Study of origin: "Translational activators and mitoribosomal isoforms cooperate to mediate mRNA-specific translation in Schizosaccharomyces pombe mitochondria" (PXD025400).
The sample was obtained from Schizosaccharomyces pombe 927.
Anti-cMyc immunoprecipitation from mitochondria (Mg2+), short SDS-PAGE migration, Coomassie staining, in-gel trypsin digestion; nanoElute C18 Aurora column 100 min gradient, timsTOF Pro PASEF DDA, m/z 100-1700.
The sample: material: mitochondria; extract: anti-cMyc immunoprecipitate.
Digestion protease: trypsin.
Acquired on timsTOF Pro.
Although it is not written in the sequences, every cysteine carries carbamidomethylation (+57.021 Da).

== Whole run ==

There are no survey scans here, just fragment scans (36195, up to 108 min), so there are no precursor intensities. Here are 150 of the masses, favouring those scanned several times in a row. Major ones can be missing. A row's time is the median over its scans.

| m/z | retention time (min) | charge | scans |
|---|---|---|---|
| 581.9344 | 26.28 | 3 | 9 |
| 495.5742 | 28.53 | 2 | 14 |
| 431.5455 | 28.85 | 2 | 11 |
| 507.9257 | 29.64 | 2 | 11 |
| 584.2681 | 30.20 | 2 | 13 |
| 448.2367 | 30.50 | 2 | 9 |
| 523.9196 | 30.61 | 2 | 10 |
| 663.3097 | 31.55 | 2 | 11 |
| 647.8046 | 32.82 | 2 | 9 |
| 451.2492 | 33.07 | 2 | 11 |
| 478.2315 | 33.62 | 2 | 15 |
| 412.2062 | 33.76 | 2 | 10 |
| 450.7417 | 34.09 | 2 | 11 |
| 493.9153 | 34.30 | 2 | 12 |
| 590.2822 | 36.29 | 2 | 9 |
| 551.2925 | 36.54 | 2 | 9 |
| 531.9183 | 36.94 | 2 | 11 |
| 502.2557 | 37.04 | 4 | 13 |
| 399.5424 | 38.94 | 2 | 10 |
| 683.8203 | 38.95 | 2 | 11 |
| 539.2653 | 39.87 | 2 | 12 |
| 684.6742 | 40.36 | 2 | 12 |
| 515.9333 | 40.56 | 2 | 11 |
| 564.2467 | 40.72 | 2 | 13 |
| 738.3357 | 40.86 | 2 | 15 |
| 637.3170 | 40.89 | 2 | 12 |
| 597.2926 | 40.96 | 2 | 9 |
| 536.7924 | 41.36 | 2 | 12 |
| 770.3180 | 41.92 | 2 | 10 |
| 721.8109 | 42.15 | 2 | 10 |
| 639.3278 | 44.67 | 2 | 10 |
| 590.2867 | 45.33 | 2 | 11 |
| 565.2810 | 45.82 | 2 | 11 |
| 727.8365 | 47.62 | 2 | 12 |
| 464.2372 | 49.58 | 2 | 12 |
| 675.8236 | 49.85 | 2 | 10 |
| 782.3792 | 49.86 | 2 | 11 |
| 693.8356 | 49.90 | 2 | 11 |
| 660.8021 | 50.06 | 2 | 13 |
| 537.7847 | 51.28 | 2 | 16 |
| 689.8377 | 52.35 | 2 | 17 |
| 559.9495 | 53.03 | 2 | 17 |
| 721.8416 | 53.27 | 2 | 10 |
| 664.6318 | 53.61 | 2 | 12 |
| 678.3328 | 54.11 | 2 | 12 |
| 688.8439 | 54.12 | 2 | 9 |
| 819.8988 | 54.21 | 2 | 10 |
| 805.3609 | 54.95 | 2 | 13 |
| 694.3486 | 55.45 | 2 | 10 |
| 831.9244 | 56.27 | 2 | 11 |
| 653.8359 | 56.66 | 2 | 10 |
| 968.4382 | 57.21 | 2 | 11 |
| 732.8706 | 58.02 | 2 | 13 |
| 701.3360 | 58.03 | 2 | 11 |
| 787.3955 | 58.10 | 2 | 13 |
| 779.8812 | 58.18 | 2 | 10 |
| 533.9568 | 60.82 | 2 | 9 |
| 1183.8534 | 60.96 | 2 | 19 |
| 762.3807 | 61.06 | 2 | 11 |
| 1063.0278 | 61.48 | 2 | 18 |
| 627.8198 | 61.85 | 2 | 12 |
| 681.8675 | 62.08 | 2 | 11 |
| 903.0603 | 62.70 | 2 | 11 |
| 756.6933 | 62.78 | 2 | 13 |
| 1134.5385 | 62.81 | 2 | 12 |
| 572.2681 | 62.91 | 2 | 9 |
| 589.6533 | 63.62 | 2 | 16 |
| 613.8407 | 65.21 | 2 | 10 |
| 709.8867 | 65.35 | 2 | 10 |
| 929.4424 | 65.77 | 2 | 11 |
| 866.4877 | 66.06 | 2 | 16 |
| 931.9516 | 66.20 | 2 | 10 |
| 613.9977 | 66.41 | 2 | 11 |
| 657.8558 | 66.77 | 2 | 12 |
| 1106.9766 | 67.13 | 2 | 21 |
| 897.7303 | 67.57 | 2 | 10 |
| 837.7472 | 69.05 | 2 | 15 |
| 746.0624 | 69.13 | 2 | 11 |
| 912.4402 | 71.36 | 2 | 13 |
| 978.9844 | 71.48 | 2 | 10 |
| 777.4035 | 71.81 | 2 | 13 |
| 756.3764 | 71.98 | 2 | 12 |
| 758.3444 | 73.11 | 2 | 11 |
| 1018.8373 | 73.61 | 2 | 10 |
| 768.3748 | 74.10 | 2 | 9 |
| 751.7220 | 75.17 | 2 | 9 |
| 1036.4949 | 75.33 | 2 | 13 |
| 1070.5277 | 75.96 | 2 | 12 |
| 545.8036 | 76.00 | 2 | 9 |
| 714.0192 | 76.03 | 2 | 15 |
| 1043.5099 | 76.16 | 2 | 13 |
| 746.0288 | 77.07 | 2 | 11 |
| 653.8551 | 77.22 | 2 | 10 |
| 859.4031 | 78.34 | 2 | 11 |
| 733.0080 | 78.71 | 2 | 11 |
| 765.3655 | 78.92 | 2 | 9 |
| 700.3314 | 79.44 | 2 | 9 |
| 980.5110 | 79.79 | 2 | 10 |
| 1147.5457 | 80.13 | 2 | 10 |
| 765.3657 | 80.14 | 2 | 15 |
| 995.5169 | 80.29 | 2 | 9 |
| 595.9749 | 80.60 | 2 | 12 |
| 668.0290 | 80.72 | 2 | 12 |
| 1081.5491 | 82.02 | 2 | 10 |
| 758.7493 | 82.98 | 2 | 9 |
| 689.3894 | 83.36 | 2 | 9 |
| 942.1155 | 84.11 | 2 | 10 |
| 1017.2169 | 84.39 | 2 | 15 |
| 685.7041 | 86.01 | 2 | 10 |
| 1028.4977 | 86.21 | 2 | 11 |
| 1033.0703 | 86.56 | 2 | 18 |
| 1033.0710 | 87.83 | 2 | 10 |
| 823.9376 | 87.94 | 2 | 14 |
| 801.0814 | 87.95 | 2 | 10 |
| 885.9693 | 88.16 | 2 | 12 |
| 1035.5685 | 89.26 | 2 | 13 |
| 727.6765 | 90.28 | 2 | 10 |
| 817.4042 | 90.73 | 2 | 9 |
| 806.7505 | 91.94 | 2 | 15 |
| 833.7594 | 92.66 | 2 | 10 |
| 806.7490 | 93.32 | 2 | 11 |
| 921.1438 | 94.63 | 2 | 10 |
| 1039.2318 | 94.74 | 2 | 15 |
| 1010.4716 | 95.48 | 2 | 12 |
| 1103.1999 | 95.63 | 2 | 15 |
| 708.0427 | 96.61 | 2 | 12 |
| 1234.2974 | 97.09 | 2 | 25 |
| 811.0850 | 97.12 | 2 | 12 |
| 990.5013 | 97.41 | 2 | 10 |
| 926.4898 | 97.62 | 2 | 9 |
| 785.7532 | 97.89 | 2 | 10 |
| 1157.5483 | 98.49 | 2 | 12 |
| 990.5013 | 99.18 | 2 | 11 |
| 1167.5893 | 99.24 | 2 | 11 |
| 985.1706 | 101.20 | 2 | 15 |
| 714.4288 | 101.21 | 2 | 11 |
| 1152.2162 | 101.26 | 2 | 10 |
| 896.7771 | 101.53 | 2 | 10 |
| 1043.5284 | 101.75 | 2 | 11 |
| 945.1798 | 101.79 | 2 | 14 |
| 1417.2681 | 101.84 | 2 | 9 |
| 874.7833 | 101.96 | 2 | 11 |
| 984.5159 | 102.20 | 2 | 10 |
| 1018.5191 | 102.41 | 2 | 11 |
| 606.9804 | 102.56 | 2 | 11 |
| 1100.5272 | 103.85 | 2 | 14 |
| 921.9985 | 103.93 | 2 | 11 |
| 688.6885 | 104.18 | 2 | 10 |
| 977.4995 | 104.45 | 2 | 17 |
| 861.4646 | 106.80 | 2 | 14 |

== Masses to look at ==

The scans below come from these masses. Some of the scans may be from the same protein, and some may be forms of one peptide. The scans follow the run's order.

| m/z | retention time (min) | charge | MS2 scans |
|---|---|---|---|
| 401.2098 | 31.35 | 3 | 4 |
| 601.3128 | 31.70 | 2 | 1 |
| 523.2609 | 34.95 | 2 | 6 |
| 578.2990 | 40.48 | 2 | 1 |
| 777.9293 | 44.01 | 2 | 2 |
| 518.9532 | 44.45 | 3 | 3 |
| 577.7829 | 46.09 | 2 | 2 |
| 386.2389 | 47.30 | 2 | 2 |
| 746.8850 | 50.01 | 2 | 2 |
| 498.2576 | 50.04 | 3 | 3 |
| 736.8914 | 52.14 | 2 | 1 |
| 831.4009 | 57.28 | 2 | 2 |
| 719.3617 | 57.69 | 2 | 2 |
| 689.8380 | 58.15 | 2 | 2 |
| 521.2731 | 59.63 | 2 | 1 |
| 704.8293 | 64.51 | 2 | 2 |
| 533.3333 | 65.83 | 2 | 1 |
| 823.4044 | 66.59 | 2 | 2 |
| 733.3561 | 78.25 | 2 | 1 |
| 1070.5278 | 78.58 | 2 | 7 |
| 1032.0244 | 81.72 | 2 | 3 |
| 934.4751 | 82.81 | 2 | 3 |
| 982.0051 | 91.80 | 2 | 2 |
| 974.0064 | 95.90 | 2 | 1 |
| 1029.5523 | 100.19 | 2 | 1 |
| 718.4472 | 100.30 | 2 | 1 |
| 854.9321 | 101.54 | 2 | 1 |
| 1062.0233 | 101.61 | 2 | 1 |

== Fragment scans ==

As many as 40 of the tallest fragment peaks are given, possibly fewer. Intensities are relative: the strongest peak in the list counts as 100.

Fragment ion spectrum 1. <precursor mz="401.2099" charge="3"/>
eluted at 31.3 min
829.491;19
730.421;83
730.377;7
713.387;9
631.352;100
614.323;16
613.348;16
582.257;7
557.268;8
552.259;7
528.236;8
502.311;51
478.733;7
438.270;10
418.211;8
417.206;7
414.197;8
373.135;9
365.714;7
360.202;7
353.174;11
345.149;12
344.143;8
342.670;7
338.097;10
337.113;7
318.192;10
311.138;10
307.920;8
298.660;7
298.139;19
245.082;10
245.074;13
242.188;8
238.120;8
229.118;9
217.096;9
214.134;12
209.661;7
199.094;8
Shortlist:
1. GADEVVEQAKR (90%)
Annotation:
829.491;19 <y7>
730.421;83 <y6>
730.377;7 <none>
713.387;9 <none>
631.352;100 <y5>
614.323;16 <y5-NH3>
613.348;16 <y5-H2O>
582.257;7 <none>
557.268;8 <none>
552.259;7 <none>
528.236;8 <none>
502.311;51 <y4>
478.733;7 <none>
438.270;10 <none>
418.211;8 <none>
417.206;7 <none>
414.197;8 <none>
373.135;9 <b4>
365.714;7 <y6^2+>
360.202;7 <none>
353.174;11 <none>
345.149;12 <none>
344.143;8 <internal DEV>
342.670;7 <none>
338.097;10 <none>
337.113;7 <none>
318.192;10 <none>
311.138;10 <none>
307.920;8 <none>
298.660;7 <none>
298.139;19 <none>
245.082;10 <none>
245.074;13 <none>
242.188;8 <none>
238.120;8 <none>
229.118;9 <internal EV>
217.096;9 <none>
214.134;12 <none>
209.661;7 <none>
199.094;8 <none>

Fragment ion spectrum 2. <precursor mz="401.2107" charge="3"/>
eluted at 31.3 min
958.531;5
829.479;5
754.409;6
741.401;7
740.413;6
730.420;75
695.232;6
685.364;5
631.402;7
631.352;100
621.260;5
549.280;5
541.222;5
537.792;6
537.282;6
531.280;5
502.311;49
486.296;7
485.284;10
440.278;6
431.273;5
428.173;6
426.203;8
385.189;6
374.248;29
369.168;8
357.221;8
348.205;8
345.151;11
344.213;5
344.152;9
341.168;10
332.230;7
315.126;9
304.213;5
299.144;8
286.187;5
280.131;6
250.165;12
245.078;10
The same precursor as scan 1 and at about the same time. Recurring here: that scan's y4, y5 and y6.
Shortlist:
1. GADEVVEQAKR (99%)
Annotation:
958.531;5 <y8>
829.479;5 <none>
754.409;6 <none>
741.401;7 <none>
740.413;6 <none>
730.420;75 <y6>
695.232;6 <none>
685.364;5 <none>
631.402;7 <none>
631.352;100 <y5>
621.260;5 <none>
549.280;5 <none>
541.222;5 <none>
537.792;6 <none>
537.282;6 <y9^2+>
531.280;5 <none>
502.311;49 <y4>
486.296;7 <none>
485.284;10 <y4-NH3>
440.278;6 <none>
431.273;5 <none>
428.173;6 <none>
426.203;8 <none>
385.189;6 <none>
374.248;29 <y3>
369.168;8 <none>
357.221;8 <y3-NH3>
348.205;8 <none>
345.151;11 <none>
344.213;5 <none>
344.152;9 <none>
341.168;10 <none>
332.230;7 <none>
315.126;9 <none>
304.213;5 <none>
299.144;8 <none>
286.187;5 <y2-NH3>
280.131;6 <none>
250.165;12 <none>
245.078;10 <internal DE>

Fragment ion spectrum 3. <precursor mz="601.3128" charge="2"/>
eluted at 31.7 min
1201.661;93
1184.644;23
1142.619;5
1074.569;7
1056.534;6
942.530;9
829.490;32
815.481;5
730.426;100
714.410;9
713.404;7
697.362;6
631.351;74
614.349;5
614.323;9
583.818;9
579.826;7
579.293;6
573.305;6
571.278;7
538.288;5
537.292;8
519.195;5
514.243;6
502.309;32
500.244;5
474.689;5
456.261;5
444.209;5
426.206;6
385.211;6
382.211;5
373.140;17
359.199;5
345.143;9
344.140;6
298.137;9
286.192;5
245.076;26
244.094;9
Same neutral mass as scan 2, in a different charge state and at about the same time. The peaks in common include that scan's y4, y5, y6 and y9^2+.
Shortlist:
1. GADEVVEQAKR (99%)
Annotation:
1201.661;93 <none>
1184.644;23 <none>
1142.619;5 <none>
1074.569;7 <none>
1056.534;6 <y9-NH3>
942.530;9 <none>
829.490;32 <y7>
815.481;5 <none>
730.426;100 <y6>
714.410;9 <none>
713.404;7 <y6-NH3>
697.362;6 <none>
631.351;74 <y5>
614.349;5 <none>
614.323;9 <y5-NH3>
583.818;9 <none>
579.826;7 <none>
579.293;6 <none>
573.305;6 <none>
571.278;7 <b6>
538.288;5 <none>
537.292;8 <y9^2+>
519.195;5 <none>
514.243;6 <none>
502.309;32 <y4>
500.244;5 <none>
474.689;5 <none>
456.261;5 <none>
444.209;5 <none>
426.206;6 <none>
385.211;6 <none>
382.211;5 <none>
373.140;17 <b4>
359.199;5 <none>
345.143;9 <a4>
344.140;6 <none>
298.137;9 <none>
286.192;5 <y2-NH3>
245.076;26 <none>
244.094;9 <b3>

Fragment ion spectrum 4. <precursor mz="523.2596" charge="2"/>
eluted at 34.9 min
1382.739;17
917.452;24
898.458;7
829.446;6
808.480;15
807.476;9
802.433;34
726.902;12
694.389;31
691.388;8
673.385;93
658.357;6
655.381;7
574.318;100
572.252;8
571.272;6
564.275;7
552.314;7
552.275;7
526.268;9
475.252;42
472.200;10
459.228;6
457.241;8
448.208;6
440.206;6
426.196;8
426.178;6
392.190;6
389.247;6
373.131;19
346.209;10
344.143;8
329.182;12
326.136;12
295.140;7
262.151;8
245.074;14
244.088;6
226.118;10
Against scan 1, the neutral mass is about 156.10 Da lighter. The peaks in common include that scan's b4. Moved by the same mass: that scan's y4 to 346.209 (y3 here), y5 to 475.252 (y4 here), y6 to 574.318 (y5 here), y7 to 673.385 (y6 here).
Shortlist:
1. GADEVVEQAK (99%)
Annotation:
1382.739;17 <none>
917.452;24 <y8>
898.458;7 <none>
829.446;6 <none>
808.480;15 <none>
807.476;9 <none>
802.433;34 <y7>
726.902;12 <none>
694.389;31 <none>
691.388;8 <none>
673.385;93 <y6>
658.357;6 <none>
655.381;7 <y6-H2O>
574.318;100 <y5>
572.252;8 <none>
571.272;6 <b6>
564.275;7 <none>
552.314;7 <none>
552.275;7 <none>
526.268;9 <none>
475.252;42 <y4>
472.200;10 <b5>
459.228;6 <y8^2+>
457.241;8 <y4-H2O>
448.208;6 <none>
440.206;6 <none>
426.196;8 <none>
426.178;6 <none>
392.190;6 <none>
389.247;6 <none>
373.131;19 <b4>
346.209;10 <y3>
344.143;8 <internal DEV>
329.182;12 <y3-NH3>
326.136;12 <internal DEV-H2O>
295.140;7 <none>
262.151;8 <none>
245.074;14 <internal DE>
244.088;6 <b3>
226.118;10 <none>

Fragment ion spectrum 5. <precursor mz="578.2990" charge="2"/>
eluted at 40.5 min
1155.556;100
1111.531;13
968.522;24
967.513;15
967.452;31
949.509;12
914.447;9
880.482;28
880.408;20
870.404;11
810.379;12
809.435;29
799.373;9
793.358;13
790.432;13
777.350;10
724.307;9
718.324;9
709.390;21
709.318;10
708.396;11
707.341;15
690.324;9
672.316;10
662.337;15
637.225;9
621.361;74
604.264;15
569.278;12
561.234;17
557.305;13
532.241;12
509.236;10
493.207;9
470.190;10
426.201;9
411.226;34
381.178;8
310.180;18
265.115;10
Shortlist:
1. STSATSPITYK (99%)
Annotation:
1155.556;100 <none>
1111.531;13 <none>
968.522;24 <none>
967.513;15 <y9>
967.452;31 <none>
949.509;12 <y9-H2O>
914.447;9 <none>
880.482;28 <y8>
880.408;20 <none>
870.404;11 <none>
810.379;12 <none>
809.435;29 <none>
799.373;9 <none>
793.358;13 <none>
790.432;13 <none>
777.350;10 <none>
724.307;9 <none>
718.324;9 <none>
709.390;21 <none>
709.318;10 <none>
708.396;11 <y6>
707.341;15 <none>
690.324;9 <none>
672.316;10 <none>
662.337;15 <none>
637.225;9 <none>
621.361;74 <y5>
604.264;15 <none>
569.278;12 <none>
561.234;17 <none>
557.305;13 <none>
532.241;12 <none>
509.236;10 <none>
493.207;9 <none>
470.190;10 <none>
426.201;9 <none>
411.226;34 <y3>
381.178;8 <none>
310.180;18 <y2>
265.115;10 <none>

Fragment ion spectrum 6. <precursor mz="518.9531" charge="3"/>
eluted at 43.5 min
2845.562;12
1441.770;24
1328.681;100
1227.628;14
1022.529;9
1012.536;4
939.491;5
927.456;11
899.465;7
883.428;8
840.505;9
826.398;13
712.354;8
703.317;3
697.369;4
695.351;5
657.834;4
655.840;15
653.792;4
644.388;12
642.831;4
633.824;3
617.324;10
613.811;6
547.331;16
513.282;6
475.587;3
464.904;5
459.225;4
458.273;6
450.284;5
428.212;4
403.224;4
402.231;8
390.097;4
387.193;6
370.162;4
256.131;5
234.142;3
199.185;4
Shortlist:
1. LLTERVPENTPASK (90%)
Annotation:
2845.562;12 <none>
1441.770;24 <y13>
1328.681;100 <y12>
1227.628;14 <y11>
1022.529;9 <none>
1012.536;4 <none>
939.491;5 <none>
927.456;11 <none>
899.465;7 <none>
883.428;8 <none>
840.505;9 <none>
826.398;13 <y8-NH3>
712.354;8 <none>
703.317;3 <none>
697.369;4 <none>
695.351;5 <none>
657.834;4 <none>
655.840;15 <y12-H2O^2+>
653.792;4 <none>
644.388;12 <none>
642.831;4 <none>
633.824;3 <none>
617.324;10 <y6>
613.811;6 <none>
547.331;16 <none>
513.282;6 <precursor-NH3^3+>
475.587;3 <none>
464.904;5 <none>
459.225;4 <none>
458.273;6 <none>
450.284;5 <none>
428.212;4 <none>
403.224;4 <none>
402.231;8 <y4>
390.097;4 <none>
387.193;6 <none>
370.162;4 <none>
256.131;5 <internal PAS>
234.142;3 <y2>
199.185;4 <none>

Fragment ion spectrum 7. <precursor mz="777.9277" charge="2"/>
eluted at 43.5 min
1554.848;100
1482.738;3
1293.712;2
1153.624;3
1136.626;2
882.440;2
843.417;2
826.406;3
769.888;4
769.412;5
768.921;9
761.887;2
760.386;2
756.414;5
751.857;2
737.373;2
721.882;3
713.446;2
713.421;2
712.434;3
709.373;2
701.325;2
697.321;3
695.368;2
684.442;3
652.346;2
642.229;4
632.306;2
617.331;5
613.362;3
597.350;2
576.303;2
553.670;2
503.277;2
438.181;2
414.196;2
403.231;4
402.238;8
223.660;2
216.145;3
Shortlist:
1. LLTERVPENTPASK (90%)
Annotation:
1554.848;100 <precursor>
1482.738;3 <none>
1293.712;2 <none>
1153.624;3 <b10>
1136.626;2 <none>
882.440;2 <none>
843.417;2 <y8>
826.406;3 <y8-NH3>
769.888;4 <none>
769.412;5 <precursor-NH3^2+>
768.921;9 <precursor-H2O^2+>
761.887;2 <none>
760.386;2 <none>
756.414;5 <none>
751.857;2 <none>
737.373;2 <none>
721.882;3 <none>
713.446;2 <none>
713.421;2 <none>
712.434;3 <b6>
709.373;2 <none>
701.325;2 <none>
697.321;3 <none>
695.368;2 <none>
684.442;3 <a6>
652.346;2 <b12-H2O^2+>
642.229;4 <none>
632.306;2 <none>
617.331;5 <y6>
613.362;3 <b5>
597.350;2 <none>
576.303;2 <none>
553.670;2 <none>
503.277;2 <y5>
438.181;2 <none>
414.196;2 <none>
403.231;4 <none>
402.238;8 <y4>
223.660;2 <none>
216.145;3 <none>

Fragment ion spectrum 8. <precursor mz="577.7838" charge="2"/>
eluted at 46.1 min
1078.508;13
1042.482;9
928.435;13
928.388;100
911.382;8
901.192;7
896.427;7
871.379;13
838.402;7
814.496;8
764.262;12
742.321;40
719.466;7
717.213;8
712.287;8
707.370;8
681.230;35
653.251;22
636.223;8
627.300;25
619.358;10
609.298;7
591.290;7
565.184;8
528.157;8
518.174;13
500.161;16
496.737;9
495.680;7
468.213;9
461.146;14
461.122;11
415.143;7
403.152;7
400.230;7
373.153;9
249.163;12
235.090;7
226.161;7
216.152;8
Shortlist:
1. LLGEDSEYTK (90%)
Annotation:
1078.508;13 <none>
1042.482;9 <none>
928.435;13 <none>
928.388;100 <y8>
911.382;8 <none>
901.192;7 <none>
896.427;7 <none>
871.379;13 <y7>
838.402;7 <none>
814.496;8 <none>
764.262;12 <none>
742.321;40 <y6>
719.466;7 <none>
717.213;8 <none>
712.287;8 <none>
707.370;8 <none>
681.230;35 <none>
653.251;22 <none>
636.223;8 <none>
627.300;25 <y5>
619.358;10 <none>
609.298;7 <y5-H2O>
591.290;7 <none>
565.184;8 <none>
528.157;8 <none>
518.174;13 <none>
500.161;16 <none>
496.737;9 <none>
495.680;7 <none>
468.213;9 <none>
461.146;14 <none>
461.122;11 <none>
415.143;7 <none>
403.152;7 <none>
400.230;7 <none>
373.153;9 <none>
249.163;12 <none>
235.090;7 <none>
226.161;7 <none>
216.152;8 <none>

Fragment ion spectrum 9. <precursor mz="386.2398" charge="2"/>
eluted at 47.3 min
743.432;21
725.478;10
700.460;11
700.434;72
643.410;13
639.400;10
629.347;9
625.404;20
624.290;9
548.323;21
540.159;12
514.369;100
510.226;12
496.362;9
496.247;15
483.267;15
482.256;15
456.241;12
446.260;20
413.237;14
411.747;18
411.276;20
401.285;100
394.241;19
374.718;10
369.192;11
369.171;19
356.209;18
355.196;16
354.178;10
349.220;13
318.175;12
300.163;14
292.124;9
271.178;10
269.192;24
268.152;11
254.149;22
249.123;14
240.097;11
Shortlist:
1. AGEILIR (99%)
Annotation:
743.432;21 <none>
725.478;10 <none>
700.460;11 <none>
700.434;72 <y6>
643.410;13 <y5>
639.400;10 <none>
629.347;9 <none>
625.404;20 <y5-H2O>
624.290;9 <none>
548.323;21 <none>
540.159;12 <none>
514.369;100 <y4>
510.226;12 <none>
496.362;9 <y4-H2O>
496.247;15 <none>
483.267;15 <none>
482.256;15 <none>
456.241;12 <none>
446.260;20 <none>
413.237;14 <internal GEIL>
411.747;18 <none>
411.276;20 <none>
401.285;100 <y3>
394.241;19 <none>
374.718;10 <none>
369.192;11 <none>
369.171;19 <none>
356.209;18 <none>
355.196;16 <none>
354.178;10 <none>
349.220;13 <none>
318.175;12 <none>
300.163;14 <none>
292.124;9 <none>
271.178;10 <y2-NH3>
269.192;24 <none>
268.152;11 <none>
254.149;22 <none>
249.123;14 <none>
240.097;11 <b3-H2O>

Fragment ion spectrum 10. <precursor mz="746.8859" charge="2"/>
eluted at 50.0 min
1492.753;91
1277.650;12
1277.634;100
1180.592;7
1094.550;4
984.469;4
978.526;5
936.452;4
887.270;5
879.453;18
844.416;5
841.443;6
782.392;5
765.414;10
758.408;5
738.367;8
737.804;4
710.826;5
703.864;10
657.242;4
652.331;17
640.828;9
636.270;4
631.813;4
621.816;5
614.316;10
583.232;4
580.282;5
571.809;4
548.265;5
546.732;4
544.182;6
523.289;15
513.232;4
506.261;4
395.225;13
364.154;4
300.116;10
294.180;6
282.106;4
Shortlist:
1. SKPSDVNLEQTFK (99%)
Annotation:
1492.753;91 <none>
1277.650;12 <none>
1277.634;100 <y11>
1180.592;7 <y10>
1094.550;4 <none>
984.469;4 <none>
978.526;5 <y8>
936.452;4 <none>
887.270;5 <none>
879.453;18 <y7>
844.416;5 <none>
841.443;6 <b8>
782.392;5 <none>
765.414;10 <y6>
758.408;5 <none>
738.367;8 <precursor-NH3^2+>
737.804;4 <none>
710.826;5 <none>
703.864;10 <none>
657.242;4 <none>
652.331;17 <y5>
640.828;9 <none>
636.270;4 <none>
631.813;4 <none>
621.816;5 <none>
614.316;10 <b6>
583.232;4 <none>
580.282;5 <none>
571.809;4 <none>
548.265;5 <none>
546.732;4 <none>
544.182;6 <none>
523.289;15 <y4>
513.232;4 <internal PSDVN>
506.261;4 <y4-NH3>
395.225;13 <y3>
364.154;4 <none>
300.116;10 <none>
294.180;6 <y2>
282.106;4 <none>

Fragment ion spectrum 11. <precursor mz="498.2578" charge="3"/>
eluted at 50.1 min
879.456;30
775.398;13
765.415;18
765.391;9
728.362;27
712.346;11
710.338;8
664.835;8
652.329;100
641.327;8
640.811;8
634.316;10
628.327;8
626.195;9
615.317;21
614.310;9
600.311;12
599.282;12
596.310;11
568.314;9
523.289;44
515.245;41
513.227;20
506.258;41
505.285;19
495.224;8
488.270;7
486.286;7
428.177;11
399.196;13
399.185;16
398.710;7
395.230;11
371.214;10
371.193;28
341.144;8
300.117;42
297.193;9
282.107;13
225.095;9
The same neutral mass as scan 10, in a different charge state and at about the same time. The peaks in common include scan 10's b6, y3, y4, y5, y6 and y7.
Shortlist:
1. SKPSDVNLEQTFK (99%)
Annotation:
879.456;30 <y7>
775.398;13 <none>
765.415;18 <y6>
765.391;9 <none>
728.362;27 <b7>
712.346;11 <none>
710.338;8 <b7-H2O>
664.835;8 <b12-H2O^2+>
652.329;100 <y5>
641.327;8 <none>
640.811;8 <none>
634.316;10 <y5-H2O>
628.327;8 <none>
626.195;9 <none>
615.317;21 <none>
614.310;9 <b6>
600.311;12 <none>
599.282;12 <none>
596.310;11 <b6-H2O>
568.314;9 <none>
523.289;44 <y4>
515.245;41 <b5>
513.227;20 <internal PSDVN>
506.258;41 <y4-NH3>
505.285;19 <y4-H2O>
495.224;8 <none>
488.270;7 <none>
486.286;7 <none>
428.177;11 <none>
399.196;13 <none>
399.185;16 <internal PSDV>
398.710;7 <none>
395.230;11 <y3>
371.214;10 <none>
371.193;28 <internal LEQ>
341.144;8 <none>
300.117;42 <internal PSD>
297.193;9 <none>
282.107;13 <internal PSD-H2O>
225.095;9 <none>

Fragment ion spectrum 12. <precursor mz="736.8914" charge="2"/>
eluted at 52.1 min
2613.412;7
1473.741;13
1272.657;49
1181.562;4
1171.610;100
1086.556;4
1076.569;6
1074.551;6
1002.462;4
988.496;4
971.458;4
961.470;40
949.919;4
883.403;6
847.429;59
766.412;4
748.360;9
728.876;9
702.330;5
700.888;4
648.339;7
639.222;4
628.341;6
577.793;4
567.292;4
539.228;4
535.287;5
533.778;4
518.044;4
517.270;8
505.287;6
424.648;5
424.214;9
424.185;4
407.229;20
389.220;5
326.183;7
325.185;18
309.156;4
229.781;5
Shortlist:
1. TVTPINPTNQPYK (99%)
Annotation:
2613.412;7 <none>
1473.741;13 <none>
1272.657;49 <y11>
1181.562;4 <none>
1171.610;100 <y10>
1086.556;4 <none>
1076.569;6 <none>
1074.551;6 <y9>
1002.462;4 <none>
988.496;4 <none>
971.458;4 <none>
961.470;40 <y8>
949.919;4 <none>
883.403;6 <none>
847.429;59 <y7>
766.412;4 <none>
748.360;9 <none>
728.876;9 <none>
702.330;5 <none>
700.888;4 <none>
648.339;7 <none>
639.222;4 <none>
628.341;6 <none>
577.793;4 <y10-NH3^2+>
567.292;4 <none>
539.228;4 <none>
535.287;5 <y4>
533.778;4 <none>
518.044;4 <none>
517.270;8 <none>
505.287;6 <none>
424.648;5 <none>
424.214;9 <y7^2+>
424.185;4 <none>
407.229;20 <y3>
389.220;5 <y3-H2O>
326.183;7 <none>
325.185;18 <internal PIN>
309.156;4 <none>
229.781;5 <none>

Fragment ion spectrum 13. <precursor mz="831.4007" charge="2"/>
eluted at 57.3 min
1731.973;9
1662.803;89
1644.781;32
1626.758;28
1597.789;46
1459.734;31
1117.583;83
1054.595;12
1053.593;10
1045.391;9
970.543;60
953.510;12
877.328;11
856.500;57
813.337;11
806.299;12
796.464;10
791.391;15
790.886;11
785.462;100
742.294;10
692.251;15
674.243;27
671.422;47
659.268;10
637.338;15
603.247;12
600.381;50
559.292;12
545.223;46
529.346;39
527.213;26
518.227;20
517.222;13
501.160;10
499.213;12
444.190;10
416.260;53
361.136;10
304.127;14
Shortlist:
1. SDGEGVM[Oxidation]NANAALQLR (99%)
Annotation:
1731.973;9 <none>
1662.803;89 <none>
1644.781;32 <none>
1626.758;28 <none>
1597.789;46 <none>
1459.734;31 <y14>
1117.583;83 <y10>
1054.595;12 <none>
1053.593;10 <none>
1045.391;9 <b11-NH3>
970.543;60 <y9>
953.510;12 <y9-NH3>
877.328;11 <b9>
856.500;57 <y8>
813.337;11 <b9-CH4SO>
806.299;12 <b8>
796.464;10 <none>
791.391;15 <none>
790.886;11 <none>
785.462;100 <y7>
742.294;10 <none>
692.251;15 <b7>
674.243;27 <b7-H2O>
671.422;47 <y6>
659.268;10 <none>
637.338;15 <y12^2+>
603.247;12 <none>
600.381;50 <y5>
559.292;12 <y10^2+>
545.223;46 <b6>
529.346;39 <y4>
527.213;26 <b6-H2O>
518.227;20 <none>
517.222;13 <a6>
501.160;10 <none>
499.213;12 <none>
444.190;10 <none>
416.260;53 <y3>
361.136;10 <none>
304.127;14 <none>

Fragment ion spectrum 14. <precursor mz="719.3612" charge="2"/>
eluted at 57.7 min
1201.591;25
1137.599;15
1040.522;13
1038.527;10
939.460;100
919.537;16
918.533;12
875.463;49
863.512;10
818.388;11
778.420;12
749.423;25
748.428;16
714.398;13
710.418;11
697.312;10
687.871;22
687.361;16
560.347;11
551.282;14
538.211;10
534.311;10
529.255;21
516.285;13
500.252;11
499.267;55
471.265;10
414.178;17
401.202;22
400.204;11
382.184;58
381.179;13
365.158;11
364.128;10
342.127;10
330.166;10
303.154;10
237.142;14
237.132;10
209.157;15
Shortlist:
1. HVYVPLNSFM[Oxidation]SK (90%)
Annotation:
1201.591;25 <y10>
1137.599;15 <y10-CH4SO>
1040.522;13 <b9-NH3>
1038.527;10 <y9>
939.460;100 <y8>
919.537;16 <none>
918.533;12 <none>
875.463;49 <y8-CH4SO>
863.512;10 <none>
818.388;11 <none>
778.420;12 <none>
749.423;25 <none>
748.428;16 <none>
714.398;13 <none>
710.418;11 <none>
697.312;10 <none>
687.871;22 <none>
687.361;16 <precursor-CH4SO^2+>
560.347;11 <none>
551.282;14 <y5-CH4SO>
538.211;10 <none>
534.311;10 <none>
529.255;21 <none>
516.285;13 <none>
500.252;11 <none>
499.267;55 <b4>
471.265;10 <none>
414.178;17 <none>
401.202;22 <none>
400.204;11 <none>
382.184;58 <b3-H2O>
381.179;13 <y3>
365.158;11 <none>
364.128;10 <none>
342.127;10 <none>
330.166;10 <none>
303.154;10 <none>
237.142;14 <none>
237.132;10 <b2>
209.157;15 <none>

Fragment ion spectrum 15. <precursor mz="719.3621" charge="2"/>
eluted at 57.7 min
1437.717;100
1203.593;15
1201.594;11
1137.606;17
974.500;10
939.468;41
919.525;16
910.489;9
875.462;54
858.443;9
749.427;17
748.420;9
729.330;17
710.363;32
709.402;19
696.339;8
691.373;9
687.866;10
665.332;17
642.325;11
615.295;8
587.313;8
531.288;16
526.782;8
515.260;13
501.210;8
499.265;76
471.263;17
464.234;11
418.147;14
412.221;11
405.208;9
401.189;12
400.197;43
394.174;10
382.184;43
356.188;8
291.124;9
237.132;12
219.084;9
The same precursor as scan 14 and at about the same time. Shared peaks include scan 14's b2, b4, y8 and y10.
Shortlist:
1. HVYVPLNSFM[Oxidation]SK (99%)
Annotation:
1437.717;100 <precursor>
1203.593;15 <none>
1201.594;11 <y10>
1137.606;17 <none>
974.500;10 <none>
939.468;41 <y8>
919.525;16 <none>
910.489;9 <b8>
875.462;54 <y8-CH4SO>
858.443;9 <none>
749.427;17 <none>
748.420;9 <none>
729.330;17 <y6>
710.363;32 <precursor-H2O^2+>
709.402;19 <b6>
696.339;8 <none>
691.373;9 <none>
687.866;10 <none>
665.332;17 <none>
642.325;11 <y11-NH3^2+>
615.295;8 <none>
587.313;8 <none>
531.288;16 <none>
526.782;8 <none>
515.260;13 <none>
501.210;8 <none>
499.265;76 <b4>
471.263;17 <none>
464.234;11 <none>
418.147;14 <none>
412.221;11 <b7^2+>
405.208;9 <none>
401.189;12 <none>
400.197;43 <b3>
394.174;10 <none>
382.184;43 <b3-H2O>
356.188;8 <none>
291.124;9 <none>
237.132;12 <b2>
219.084;9 <none>

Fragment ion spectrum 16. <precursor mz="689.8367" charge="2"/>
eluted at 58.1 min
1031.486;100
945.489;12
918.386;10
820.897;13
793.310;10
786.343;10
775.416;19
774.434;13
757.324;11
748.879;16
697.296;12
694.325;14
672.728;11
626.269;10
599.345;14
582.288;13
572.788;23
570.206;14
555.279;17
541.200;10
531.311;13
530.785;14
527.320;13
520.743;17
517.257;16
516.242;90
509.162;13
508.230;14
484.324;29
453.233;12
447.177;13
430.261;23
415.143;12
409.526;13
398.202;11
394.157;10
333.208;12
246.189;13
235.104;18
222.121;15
Shortlist:
1. SFIPCQDTPSVK (90%)
Annotation:
1031.486;100 <y9>
945.489;12 <none>
918.386;10 <none>
820.897;13 <none>
793.310;10 <none>
786.343;10 <none>
775.416;19 <none>
774.434;13 <none>
757.324;11 <none>
748.879;16 <none>
697.296;12 <none>
694.325;14 <none>
672.728;11 <none>
626.269;10 <none>
599.345;14 <none>
582.288;13 <none>
572.788;23 <y10^2+>
570.206;14 <none>
555.279;17 <none>
541.200;10 <none>
531.311;13 <y5>
530.785;14 <none>
527.320;13 <none>
520.743;17 <none>
517.257;16 <none>
516.242;90 <y9^2+>
509.162;13 <none>
508.230;14 <none>
484.324;29 <none>
453.233;12 <none>
447.177;13 <none>
430.261;23 <y4>
415.143;12 <none>
409.526;13 <none>
398.202;11 <none>
394.157;10 <none>
333.208;12 <y3>
246.189;13 <none>
235.104;18 <b2>
222.121;15 <none>

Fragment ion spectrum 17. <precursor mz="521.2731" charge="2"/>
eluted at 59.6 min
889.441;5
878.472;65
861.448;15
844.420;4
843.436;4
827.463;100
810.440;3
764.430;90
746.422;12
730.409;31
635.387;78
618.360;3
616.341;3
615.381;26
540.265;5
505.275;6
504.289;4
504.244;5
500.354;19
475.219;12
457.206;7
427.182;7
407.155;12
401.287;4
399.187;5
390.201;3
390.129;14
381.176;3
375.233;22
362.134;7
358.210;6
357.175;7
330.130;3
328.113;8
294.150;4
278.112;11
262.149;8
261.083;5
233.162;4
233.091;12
Shortlist:
1. YNELFISR (99%)
Annotation:
889.441;5 <none>
878.472;65 <y7>
861.448;15 <y7-NH3>
844.420;4 <none>
843.436;4 <none>
827.463;100 <none>
810.440;3 <none>
764.430;90 <y6>
746.422;12 <y6-H2O>
730.409;31 <none>
635.387;78 <y5>
618.360;3 <y5-NH3>
616.341;3 <none>
615.381;26 <none>
540.265;5 <none>
505.275;6 <y4-NH3>
504.289;4 <y4-H2O>
504.244;5 <internal NELF>
500.354;19 <none>
475.219;12 <none>
457.206;7 <none>
427.182;7 <none>
407.155;12 <b3>
401.287;4 <none>
399.187;5 <none>
390.201;3 <internal ELF>
390.129;14 <b3-NH3>
381.176;3 <none>
375.233;22 <y3>
362.134;7 <none>
358.210;6 <y3-NH3>
357.175;7 <internal NEL>
330.130;3 <none>
328.113;8 <none>
294.150;4 <none>
278.112;11 <b2>
262.149;8 <y2>
261.083;5 <b2-NH3>
233.162;4 <none>
233.091;12 <none>
Apparently also in the isolation window: NVPDDVLIR, 2+, precursor 520.79. Ions: y3 401.287, y4 500.354, y5 615.381, y6 730.409, y7 827.463

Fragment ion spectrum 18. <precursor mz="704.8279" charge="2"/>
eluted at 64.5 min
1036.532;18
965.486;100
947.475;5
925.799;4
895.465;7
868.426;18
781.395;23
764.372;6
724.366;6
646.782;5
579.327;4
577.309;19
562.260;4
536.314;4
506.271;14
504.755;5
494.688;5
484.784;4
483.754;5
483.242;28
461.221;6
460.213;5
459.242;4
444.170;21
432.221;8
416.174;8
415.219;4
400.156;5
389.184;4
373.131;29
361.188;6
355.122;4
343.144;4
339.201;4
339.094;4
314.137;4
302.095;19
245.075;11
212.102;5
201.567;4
Shortlist:
1. DEGAAPSGFAPSFR (99%)
Annotation:
1036.532;18 <y10>
965.486;100 <y9>
947.475;5 <y9-H2O>
925.799;4 <none>
895.465;7 <none>
868.426;18 <y8>
781.395;23 <y7>
764.372;6 <y7-NH3>
724.366;6 <y6>
646.782;5 <none>
579.327;4 <none>
577.309;19 <y5>
562.260;4 <none>
536.314;4 <none>
506.271;14 <y4>
504.755;5 <none>
494.688;5 <none>
484.784;4 <none>
483.754;5 <none>
483.242;28 <y9^2+>
461.221;6 <none>
460.213;5 <internal PSGFA>
459.242;4 <none>
444.170;21 <b5>
432.221;8 <none>
416.174;8 <a5>
415.219;4 <none>
400.156;5 <none>
389.184;4 <none>
373.131;29 <b4>
361.188;6 <none>
355.122;4 <b4-H2O>
343.144;4 <none>
339.201;4 <none>
339.094;4 <none>
314.137;4 <none>
302.095;19 <b3>
245.075;11 <b2>
212.102;5 <none>
201.567;4 <none>

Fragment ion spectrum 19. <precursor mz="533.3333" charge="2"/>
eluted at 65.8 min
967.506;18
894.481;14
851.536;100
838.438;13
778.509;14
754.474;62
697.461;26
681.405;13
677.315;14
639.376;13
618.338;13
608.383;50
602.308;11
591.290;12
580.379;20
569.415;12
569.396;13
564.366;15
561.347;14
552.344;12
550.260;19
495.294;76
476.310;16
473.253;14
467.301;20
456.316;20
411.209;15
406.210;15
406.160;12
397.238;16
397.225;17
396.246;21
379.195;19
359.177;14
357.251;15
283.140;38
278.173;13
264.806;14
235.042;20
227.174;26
Shortlist:
1. LTPGQLVLPK (99%)
Annotation:
967.506;18 <none>
894.481;14 <none>
851.536;100 <y8>
838.438;13 <none>
778.509;14 <none>
754.474;62 <y7>
697.461;26 <y6>
681.405;13 <none>
677.315;14 <none>
639.376;13 <none>
618.338;13 <none>
608.383;50 <none>
602.308;11 <none>
591.290;12 <none>
580.379;20 <none>
569.415;12 <none>
569.396;13 <y5>
564.366;15 <none>
561.347;14 <none>
552.344;12 <none>
550.260;19 <none>
495.294;76 <internal PGQLV>
476.310;16 <none>
473.253;14 <none>
467.301;20 <none>
456.316;20 <y4>
411.209;15 <none>
406.210;15 <none>
406.160;12 <none>
397.238;16 <none>
397.225;17 <none>
396.246;21 <none>
379.195;19 <none>
359.177;14 <none>
357.251;15 <y3>
283.140;38 <internal PGQ>
278.173;13 <none>
264.806;14 <none>
235.042;20 <none>
227.174;26 <none>

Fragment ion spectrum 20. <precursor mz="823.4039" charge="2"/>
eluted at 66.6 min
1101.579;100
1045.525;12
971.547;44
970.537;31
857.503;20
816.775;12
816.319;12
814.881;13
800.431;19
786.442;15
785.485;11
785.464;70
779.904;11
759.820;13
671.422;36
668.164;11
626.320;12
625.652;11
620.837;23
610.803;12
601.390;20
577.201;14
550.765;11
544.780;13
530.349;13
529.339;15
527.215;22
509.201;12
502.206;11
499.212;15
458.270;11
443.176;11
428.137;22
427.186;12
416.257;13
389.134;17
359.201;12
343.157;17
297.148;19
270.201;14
Against scan 13, this peptide measures about 15.99 Da lighter. Recurring here: that scan's y3, y4, y6, y7 and y9. Moved by the same mass: that scan's y10 to 1101.579.
Shortlist:
1. SDGEGVMNANAALQLR (90%)
Annotation:
1101.579;100 <y10>
1045.525;12 <none>
971.547;44 <none>
970.537;31 <y9>
857.503;20 <none>
816.775;12 <none>
816.319;12 <none>
814.881;13 <precursor-NH3^2+>
800.431;19 <none>
786.442;15 <none>
785.485;11 <none>
785.464;70 <y7>
779.904;11 <none>
759.820;13 <none>
671.422;36 <y6>
668.164;11 <none>
626.320;12 <none>
625.652;11 <none>
620.837;23 <y12-NH3^2+>
610.803;12 <none>
601.390;20 <none>
577.201;14 <none>
550.765;11 <none>
544.780;13 <none>
530.349;13 <none>
529.339;15 <y4>
527.215;22 <b6-H2O>
509.201;12 <none>
502.206;11 <none>
499.212;15 <none>
458.270;11 <none>
443.176;11 <none>
428.137;22 <b5-H2O>
427.186;12 <none>
416.257;13 <y3>
389.134;17 <b4>
359.201;12 <none>
343.157;17 <none>
297.148;19 <none>
270.201;14 <none>

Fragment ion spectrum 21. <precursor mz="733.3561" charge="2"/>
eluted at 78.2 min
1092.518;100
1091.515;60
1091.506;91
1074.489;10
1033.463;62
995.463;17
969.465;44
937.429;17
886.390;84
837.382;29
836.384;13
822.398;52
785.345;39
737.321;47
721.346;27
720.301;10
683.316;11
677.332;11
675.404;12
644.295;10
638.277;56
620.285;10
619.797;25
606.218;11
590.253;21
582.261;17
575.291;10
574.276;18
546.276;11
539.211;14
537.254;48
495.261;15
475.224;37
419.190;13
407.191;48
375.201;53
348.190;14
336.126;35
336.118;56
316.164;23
Shortlist:
1. NLFPGTVFDNADR (99%)
Annotation:
1092.518;100 <none>
1091.515;60 <y10>
1091.506;91 <none>
1074.489;10 <y10-NH3>
1033.463;62 <none>
995.463;17 <none>
969.465;44 <none>
937.429;17 <y8>
886.390;84 <none>
837.382;29 <none>
836.384;13 <y7>
822.398;52 <none>
785.345;39 <none>
737.321;47 <y6>
721.346;27 <none>
720.301;10 <y6-NH3>
683.316;11 <none>
677.332;11 <none>
675.404;12 <none>
644.295;10 <none>
638.277;56 <none>
620.285;10 <none>
619.797;25 <y11^2+>
606.218;11 <none>
590.253;21 <y5>
582.261;17 <none>
575.291;10 <none>
574.276;18 <none>
546.276;11 <none>
539.211;14 <none>
537.254;48 <y10-H2O^2+>
495.261;15 <none>
475.224;37 <y4>
419.190;13 <none>
407.191;48 <none>
375.201;53 <b3>
348.190;14 <internal TVF>
336.126;35 <none>
336.118;56 <none>
316.164;23 <none>
Apparently also in the isolation window: YGDVFTFVCM[Oxidation]GR, 2+, precursor 734.32. Ions: b3 336.118, y5 638.277, y6 785.345, y7 886.390, y8 1033.463

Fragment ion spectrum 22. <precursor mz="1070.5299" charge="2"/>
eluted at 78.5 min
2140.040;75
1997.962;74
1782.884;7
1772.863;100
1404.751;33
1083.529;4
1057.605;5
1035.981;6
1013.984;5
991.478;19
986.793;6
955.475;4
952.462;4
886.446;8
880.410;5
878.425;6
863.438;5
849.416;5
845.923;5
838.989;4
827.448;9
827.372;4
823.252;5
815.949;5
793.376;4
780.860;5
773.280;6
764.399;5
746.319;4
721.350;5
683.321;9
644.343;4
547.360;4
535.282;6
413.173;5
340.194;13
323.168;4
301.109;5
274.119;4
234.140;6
Shortlist:
1. AAPQPPEVEEVLSEEPYQK (90%)
Annotation:
2140.040;75 <precursor>
1997.962;74 <y17>
1782.884;7 <none>
1772.863;100 <y15>
1404.751;33 <none>
1083.529;4 <none>
1057.605;5 <none>
1035.981;6 <none>
1013.984;5 <none>
991.478;19 <none>
986.793;6 <none>
955.475;4 <none>
952.462;4 <none>
886.446;8 <none>
880.410;5 <y7>
878.425;6 <y15-NH3^2+>
863.438;5 <none>
849.416;5 <none>
845.923;5 <none>
838.989;4 <none>
827.448;9 <none>
827.372;4 <none>
823.252;5 <none>
815.949;5 <none>
793.376;4 <y6>
780.860;5 <y13-H2O^2+>
773.280;6 <none>
764.399;5 <none>
746.319;4 <none>
721.350;5 <none>
683.321;9 <none>
644.343;4 <none>
547.360;4 <none>
535.282;6 <y4>
413.173;5 <none>
340.194;13 <none>
323.168;4 <none>
301.109;5 <none>
274.119;4 <none>
234.140;6 <none>

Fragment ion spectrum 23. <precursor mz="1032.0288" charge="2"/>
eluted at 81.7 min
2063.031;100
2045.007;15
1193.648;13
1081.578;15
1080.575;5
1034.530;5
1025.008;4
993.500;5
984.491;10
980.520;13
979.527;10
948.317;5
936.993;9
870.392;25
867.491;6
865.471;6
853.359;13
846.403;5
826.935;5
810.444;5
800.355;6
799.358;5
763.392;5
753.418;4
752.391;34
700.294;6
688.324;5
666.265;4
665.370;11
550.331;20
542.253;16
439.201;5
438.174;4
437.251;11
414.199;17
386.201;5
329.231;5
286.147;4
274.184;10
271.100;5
Shortlist:
1. VANEQEQALTNLSDLYVR (99%)
Annotation:
2063.031;100 <precursor>
2045.007;15 <none>
1193.648;13 <y10>
1081.578;15 <none>
1080.575;5 <y9>
1034.530;5 <none>
1025.008;4 <none>
993.500;5 <none>
984.491;10 <none>
980.520;13 <none>
979.527;10 <y8>
948.317;5 <none>
936.993;9 <none>
870.392;25 <b8>
867.491;6 <none>
865.471;6 <y7>
853.359;13 <b8-NH3>
846.403;5 <none>
826.935;5 <none>
810.444;5 <none>
800.355;6 <b7 iso1>
799.358;5 <b7>
763.392;5 <none>
753.418;4 <none>
752.391;34 <y6>
700.294;6 <none>
688.324;5 <none>
666.265;4 <none>
665.370;11 <y5>
550.331;20 <y4>
542.253;16 <b5>
439.201;5 <none>
438.174;4 <none>
437.251;11 <y3>
414.199;17 <b4>
386.201;5 <a4>
329.231;5 <none>
286.147;4 <none>
274.184;10 <y2>
271.100;5 <none>

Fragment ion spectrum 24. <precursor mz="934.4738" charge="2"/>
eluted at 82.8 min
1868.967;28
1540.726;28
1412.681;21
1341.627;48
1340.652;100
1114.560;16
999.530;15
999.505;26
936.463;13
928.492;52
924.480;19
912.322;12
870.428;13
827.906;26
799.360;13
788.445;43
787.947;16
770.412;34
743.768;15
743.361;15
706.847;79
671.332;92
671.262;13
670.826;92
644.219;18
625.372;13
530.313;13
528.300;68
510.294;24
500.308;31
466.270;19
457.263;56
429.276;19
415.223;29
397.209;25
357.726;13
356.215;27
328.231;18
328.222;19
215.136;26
Shortlist:
1. TIIEAPEDASATYFAIR (99%)
Annotation:
1868.967;28 <none>
1540.726;28 <y14>
1412.681;21 <none>
1341.627;48 <none>
1340.652;100 <y12>
1114.560;16 <y10>
999.530;15 <y9>
999.505;26 <none>
936.463;13 <none>
928.492;52 <y8>
924.480;19 <none>
912.322;12 <none>
870.428;13 <none>
827.906;26 <none>
799.360;13 <none>
788.445;43 <none>
787.947;16 <none>
770.412;34 <y6>
743.768;15 <none>
743.361;15 <none>
706.847;79 <none>
671.332;92 <y12^2+ iso1>
671.262;13 <none>
670.826;92 <y12^2+>
644.219;18 <none>
625.372;13 <none>
530.313;13 <none>
528.300;68 <b5>
510.294;24 <b5-H2O>
500.308;31 <a5>
466.270;19 <none>
457.263;56 <b4>
429.276;19 <none>
415.223;29 <none>
397.209;25 <none>
357.726;13 <none>
356.215;27 <internal IIE>
328.231;18 <none>
328.222;19 <b3>
215.136;26 <b2>

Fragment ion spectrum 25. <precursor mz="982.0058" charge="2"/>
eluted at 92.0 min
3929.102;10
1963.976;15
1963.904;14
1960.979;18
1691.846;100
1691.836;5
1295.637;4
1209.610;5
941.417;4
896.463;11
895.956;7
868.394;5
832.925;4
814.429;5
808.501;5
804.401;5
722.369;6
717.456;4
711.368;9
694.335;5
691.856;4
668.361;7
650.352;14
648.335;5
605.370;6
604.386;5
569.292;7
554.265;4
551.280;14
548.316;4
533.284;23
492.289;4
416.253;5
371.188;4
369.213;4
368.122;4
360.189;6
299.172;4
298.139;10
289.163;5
Shortlist:
1. ATVPEAVSNIIM[Oxidation]STPFNR (90%)
Annotation:
3929.102;10 <none>
1963.976;15 <none>
1963.904;14 <none>
1960.979;18 <none>
1691.846;100 <y15>
1691.836;5 <none>
1295.637;4 <y11>
1209.610;5 <none>
941.417;4 <none>
896.463;11 <y16^2+ iso1>
895.956;7 <y16^2+>
868.394;5 <y7>
832.925;4 <none>
814.429;5 <none>
808.501;5 <none>
804.401;5 <y7-CH4SO>
722.369;6 <none>
717.456;4 <none>
711.368;9 <none>
694.335;5 <none>
691.856;4 <none>
668.361;7 <b7>
650.352;14 <b7-H2O>
648.335;5 <y11^2+>
605.370;6 <none>
604.386;5 <none>
569.292;7 <b6>
554.265;4 <none>
551.280;14 <b6-H2O>
548.316;4 <none>
533.284;23 <y4>
492.289;4 <none>
416.253;5 <none>
371.188;4 <none>
369.213;4 <b4>
368.122;4 <none>
360.189;6 <none>
299.172;4 <none>
298.139;10 <internal PEA>
289.163;5 <y2>

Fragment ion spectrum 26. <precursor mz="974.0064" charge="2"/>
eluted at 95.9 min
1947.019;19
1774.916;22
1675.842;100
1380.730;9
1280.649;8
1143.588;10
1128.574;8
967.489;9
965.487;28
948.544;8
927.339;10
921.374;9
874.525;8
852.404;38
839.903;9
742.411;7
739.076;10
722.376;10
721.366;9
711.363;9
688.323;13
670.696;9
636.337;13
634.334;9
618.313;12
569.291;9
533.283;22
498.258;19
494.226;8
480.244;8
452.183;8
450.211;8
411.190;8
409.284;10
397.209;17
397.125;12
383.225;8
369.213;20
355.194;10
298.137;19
Compared with scan 25, the neutral mass is about 16.00 Da lighter. Recurring here: that scan's b4, b6 and y4. Shifted by that mass: scan 25's y7 to 852.404, y15 to 1675.842.
Shortlist:
1. ATVPEAVSNIIMSTPFNR (99%)
Annotation:
1947.019;19 <none>
1774.916;22 <y16>
1675.842;100 <y15>
1380.730;9 <none>
1280.649;8 <none>
1143.588;10 <none>
1128.574;8 <none>
967.489;9 <none>
965.487;28 <y8>
948.544;8 <none>
927.339;10 <none>
921.374;9 <none>
874.525;8 <none>
852.404;38 <y7>
839.903;9 <none>
742.411;7 <none>
739.076;10 <none>
722.376;10 <none>
721.366;9 <y6>
711.363;9 <none>
688.323;13 <none>
670.696;9 <none>
636.337;13 <none>
634.334;9 <y5>
618.313;12 <none>
569.291;9 <b6>
533.283;22 <y4>
498.258;19 <b5>
494.226;8 <none>
480.244;8 <b5-H2O>
452.183;8 <none>
450.211;8 <none>
411.190;8 <none>
409.284;10 <none>
397.209;17 <internal VPEA>
397.125;12 <none>
383.225;8 <none>
369.213;20 <b4>
355.194;10 <none>
298.137;19 <internal PEA>

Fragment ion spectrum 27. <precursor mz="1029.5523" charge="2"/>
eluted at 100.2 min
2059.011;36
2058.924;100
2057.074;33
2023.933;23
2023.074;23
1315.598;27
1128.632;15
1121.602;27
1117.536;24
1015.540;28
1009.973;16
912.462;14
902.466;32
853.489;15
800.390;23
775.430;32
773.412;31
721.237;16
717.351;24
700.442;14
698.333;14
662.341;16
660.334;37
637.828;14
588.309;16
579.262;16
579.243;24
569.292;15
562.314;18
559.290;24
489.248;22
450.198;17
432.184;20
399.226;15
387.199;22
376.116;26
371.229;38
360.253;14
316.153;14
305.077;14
Shortlist:
1. VADISTETIILELTATPDR (90%)
Annotation:
2059.011;36 <none>
2058.924;100 <none>
2057.074;33 <none>
2023.933;23 <none>
2023.074;23 <none>
1315.598;27 <none>
1128.632;15 <y10>
1121.602;27 <none>
1117.536;24 <none>
1015.540;28 <y9>
1009.973;16 <none>
912.462;14 <b9-H2O>
902.466;32 <y8>
853.489;15 <none>
800.390;23 <none>
775.430;32 <none>
773.412;31 <y7>
721.237;16 <none>
717.351;24 <none>
700.442;14 <none>
698.333;14 <b7-H2O>
662.341;16 <none>
660.334;37 <y6>
637.828;14 <none>
588.309;16 <none>
579.262;16 <none>
579.243;24 <none>
569.292;15 <b6-H2O>
562.314;18 <none>
559.290;24 <y5>
489.248;22 <none>
450.198;17 <none>
432.184;20 <none>
399.226;15 <b4>
387.199;22 <y3>
376.116;26 <none>
371.229;38 <a4>
360.253;14 <none>
316.153;14 <internal DIS>
305.077;14 <none>

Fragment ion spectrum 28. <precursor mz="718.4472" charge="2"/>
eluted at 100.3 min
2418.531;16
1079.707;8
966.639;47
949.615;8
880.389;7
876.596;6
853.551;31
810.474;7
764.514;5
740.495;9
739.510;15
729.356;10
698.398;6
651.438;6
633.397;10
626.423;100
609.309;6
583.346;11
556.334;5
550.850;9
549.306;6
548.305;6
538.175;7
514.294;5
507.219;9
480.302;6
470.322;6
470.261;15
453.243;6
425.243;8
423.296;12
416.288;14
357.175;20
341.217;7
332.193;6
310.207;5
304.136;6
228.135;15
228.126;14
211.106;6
Shortlist:
1. NIEILNIPIVLGK (99%)
Annotation:
2418.531;16 <none>
1079.707;8 <none>
966.639;47 <y9>
949.615;8 <y9-NH3>
880.389;7 <none>
876.596;6 <none>
853.551;31 <y8>
810.474;7 <b7>
764.514;5 <none>
740.495;9 <none>
739.510;15 <y7>
729.356;10 <none>
698.398;6 <none>
651.438;6 <none>
633.397;10 <none>
626.423;100 <y6>
609.309;6 <none>
583.346;11 <b5>
556.334;5 <none>
550.850;9 <none>
549.306;6 <none>
548.305;6 <none>
538.175;7 <none>
514.294;5 <none>
507.219;9 <none>
480.302;6 <none>
470.322;6 <none>
470.261;15 <b4>
453.243;6 <none>
425.243;8 <none>
423.296;12 <internal IPIV>
416.288;14 <y4>
357.175;20 <b3>
341.217;7 <internal ILN>
332.193;6 <none>
310.207;5 <none>
304.136;6 <none>
228.135;15 <b2>
228.126;14 <none>
211.106;6 <b2-NH3>

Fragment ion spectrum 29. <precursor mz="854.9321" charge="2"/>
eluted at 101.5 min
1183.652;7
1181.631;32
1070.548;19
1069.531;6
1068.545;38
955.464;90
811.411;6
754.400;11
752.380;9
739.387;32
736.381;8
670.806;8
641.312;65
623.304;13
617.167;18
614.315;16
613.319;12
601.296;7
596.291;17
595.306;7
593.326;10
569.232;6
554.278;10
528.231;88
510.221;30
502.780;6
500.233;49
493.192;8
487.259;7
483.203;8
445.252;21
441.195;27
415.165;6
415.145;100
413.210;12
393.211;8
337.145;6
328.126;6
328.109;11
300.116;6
Shortlist:
1. SPDDILITDFFGNVR (99%)
Annotation:
1183.652;7 <none>
1181.631;32 <y10>
1070.548;19 <none>
1069.531;6 <none>
1068.545;38 <y9>
955.464;90 <y8>
811.411;6 <y14^2+>
754.400;11 <b7>
752.380;9 <none>
739.387;32 <y6>
736.381;8 <b7-H2O>
670.806;8 <none>
641.312;65 <b6>
623.304;13 <b6-H2O>
617.167;18 <none>
614.315;16 <none>
613.319;12 <a6>
601.296;7 <none>
596.291;17 <none>
595.306;7 <none>
593.326;10 <none>
569.232;6 <none>
554.278;10 <internal PDDIL>
528.231;88 <b5>
510.221;30 <b5-H2O>
502.780;6 <none>
500.233;49 <a5>
493.192;8 <none>
487.259;7 <none>
483.203;8 <none>
445.252;21 <y4>
441.195;27 <internal PDDI>
415.165;6 <none>
415.145;100 <b4>
413.210;12 <none>
393.211;8 <none>
337.145;6 <none>
328.126;6 <none>
328.109;11 <none>
300.116;6 <b3>

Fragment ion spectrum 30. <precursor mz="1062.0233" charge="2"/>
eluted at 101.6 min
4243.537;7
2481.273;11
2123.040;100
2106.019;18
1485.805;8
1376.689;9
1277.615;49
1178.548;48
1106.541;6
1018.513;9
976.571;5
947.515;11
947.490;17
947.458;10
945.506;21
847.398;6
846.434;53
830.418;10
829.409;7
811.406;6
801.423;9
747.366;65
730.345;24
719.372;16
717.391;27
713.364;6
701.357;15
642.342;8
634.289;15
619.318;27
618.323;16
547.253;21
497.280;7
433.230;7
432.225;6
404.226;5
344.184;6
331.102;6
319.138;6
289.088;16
Shortlist:
1. GFNIDSLVVCATEVENLSR (99%)
Annotation:
4243.537;7 <none>
2481.273;11 <none>
2123.040;100 <precursor>
2106.019;18 <none>
1485.805;8 <none>
1376.689;9 <y12>
1277.615;49 <b12>
1178.548;48 <y10>
1106.541;6 <none>
1018.513;9 <y9>
976.571;5 <none>
947.515;11 <none>
947.490;17 <y8>
947.458;10 <none>
945.506;21 <b9>
847.398;6 <none>
846.434;53 <b8>
830.418;10 <none>
829.409;7 <b8-NH3>
811.406;6 <none>
801.423;9 <none>
747.366;65 <b7>
730.345;24 <b7-NH3>
719.372;16 <a7>
717.391;27 <y6>
713.364;6 <none>
701.357;15 <none>
642.342;8 <none>
634.289;15 <b6>
619.318;27 <none>
618.323;16 <y5>
547.253;21 <b5>
497.280;7 <none>
433.230;7 <none>
432.225;6 <b4>
404.226;5 <none>
344.184;6 <none>
331.102;6 <none>
319.138;6 <b3>
289.088;16 <none>

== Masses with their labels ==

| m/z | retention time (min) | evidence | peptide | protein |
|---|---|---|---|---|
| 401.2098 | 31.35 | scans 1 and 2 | GADEVVEQAKR | SPBC14C8.04 |
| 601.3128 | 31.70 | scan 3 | GADEVVEQAKR | SPBC14C8.04 |
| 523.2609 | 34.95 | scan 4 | GADEVVEQAK | SPBC14C8.04 |
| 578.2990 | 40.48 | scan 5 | STSATSPITYK | SPBC14C8.04 |
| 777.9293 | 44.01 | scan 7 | LLTERVPENTPASK | gpi8 |
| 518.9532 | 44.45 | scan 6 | LLTERVPENTPASK | gpi8 |
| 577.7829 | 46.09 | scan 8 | LLGEDSEYTK | lap2 |
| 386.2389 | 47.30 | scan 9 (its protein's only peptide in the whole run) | AGEILIR | mrp7 (rests on one peptide) |
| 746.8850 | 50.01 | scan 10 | SKPSDVNLEQTFK | are2 |
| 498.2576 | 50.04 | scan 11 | SKPSDVNLEQTFK | are2 |
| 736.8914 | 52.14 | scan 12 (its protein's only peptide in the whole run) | TVTPINPTNQPYK | SPAC4G9.12 (rests on one peptide) |
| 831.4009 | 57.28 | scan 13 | SDGEGVM[Oxidation]NANAALQLR | SPBC14C8.04 |
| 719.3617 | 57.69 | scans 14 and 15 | HVYVPLNSFM[Oxidation]SK | are2 |
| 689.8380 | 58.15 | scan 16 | SFIPCQDTPSVK | lap2 |
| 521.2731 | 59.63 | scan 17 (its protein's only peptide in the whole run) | YNELFISR | atp8 (rests on one peptide) |
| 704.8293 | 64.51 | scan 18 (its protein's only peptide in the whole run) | DEGAAPSGFAPSFR | rps1001 (rests on one peptide) |
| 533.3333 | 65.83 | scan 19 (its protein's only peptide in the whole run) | LTPGQLVLPK | SPBC4.03c (rests on one peptide) |
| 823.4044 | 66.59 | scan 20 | SDGEGVMNANAALQLR | SPBC14C8.04 |
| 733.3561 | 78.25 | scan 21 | NLFPGTVFDNADR | gpi8 |
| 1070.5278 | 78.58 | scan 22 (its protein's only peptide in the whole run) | AAPQPPEVEEVLSEEPYQK | SPBC11C11.06c (rests on one peptide) |
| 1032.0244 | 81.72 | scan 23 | VANEQEQALTNLSDLYVR | rpn6 |
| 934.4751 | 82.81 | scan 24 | TIIEAPEDASATYFAIR | are2 |
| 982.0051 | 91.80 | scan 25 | ATVPEAVSNIIM[Oxidation]STPFNR | SPBC14C8.04 |
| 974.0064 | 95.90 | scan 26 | ATVPEAVSNIIMSTPFNR | SPBC14C8.04 |
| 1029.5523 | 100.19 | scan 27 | VADISTETIILELTATPDR | SPBC14C8.04 |
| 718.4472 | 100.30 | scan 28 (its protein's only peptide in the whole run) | NIEILNIPIVLGK | pun1 (rests on one peptide) |
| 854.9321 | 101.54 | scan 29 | SPDDILITDFFGNVR | gpi8 |
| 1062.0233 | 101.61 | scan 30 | GFNIDSLVVCATEVENLSR | SPBC14C8.04 |

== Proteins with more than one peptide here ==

- Scans 1, 2, 3, 4, 5, 13, 20, 25, 26, 27 and 30: 7 peptides of Probable acetolactate synthase small subunit (SPBC14C8.04, O60086). These scans cover residues 18-28, 47-64, 95-113, 120-130, 187-202 and 220-238 of its 289 residues.
- Scans 6, 7, 21 and 29: 3 peptides of GPI-anchor transamidase (gpi8, Q9USP5). These scans cover residues 77-89, 115-128 and 276-290 of its 380 residues.
- Scans 8 and 16: 2 peptides of Leucine aminopeptidase 2 (lap2, O94544). These scans cover residues 144-155 and 354-363 of its 612 residues.
- Scans 10, 11, 14, 15 and 24: 3 peptides of Probable sterol O-acyltransferase 2 (are2, Q9UU82). These scans cover residues 9-21, 297-313 and 383-394 of its 472 residues.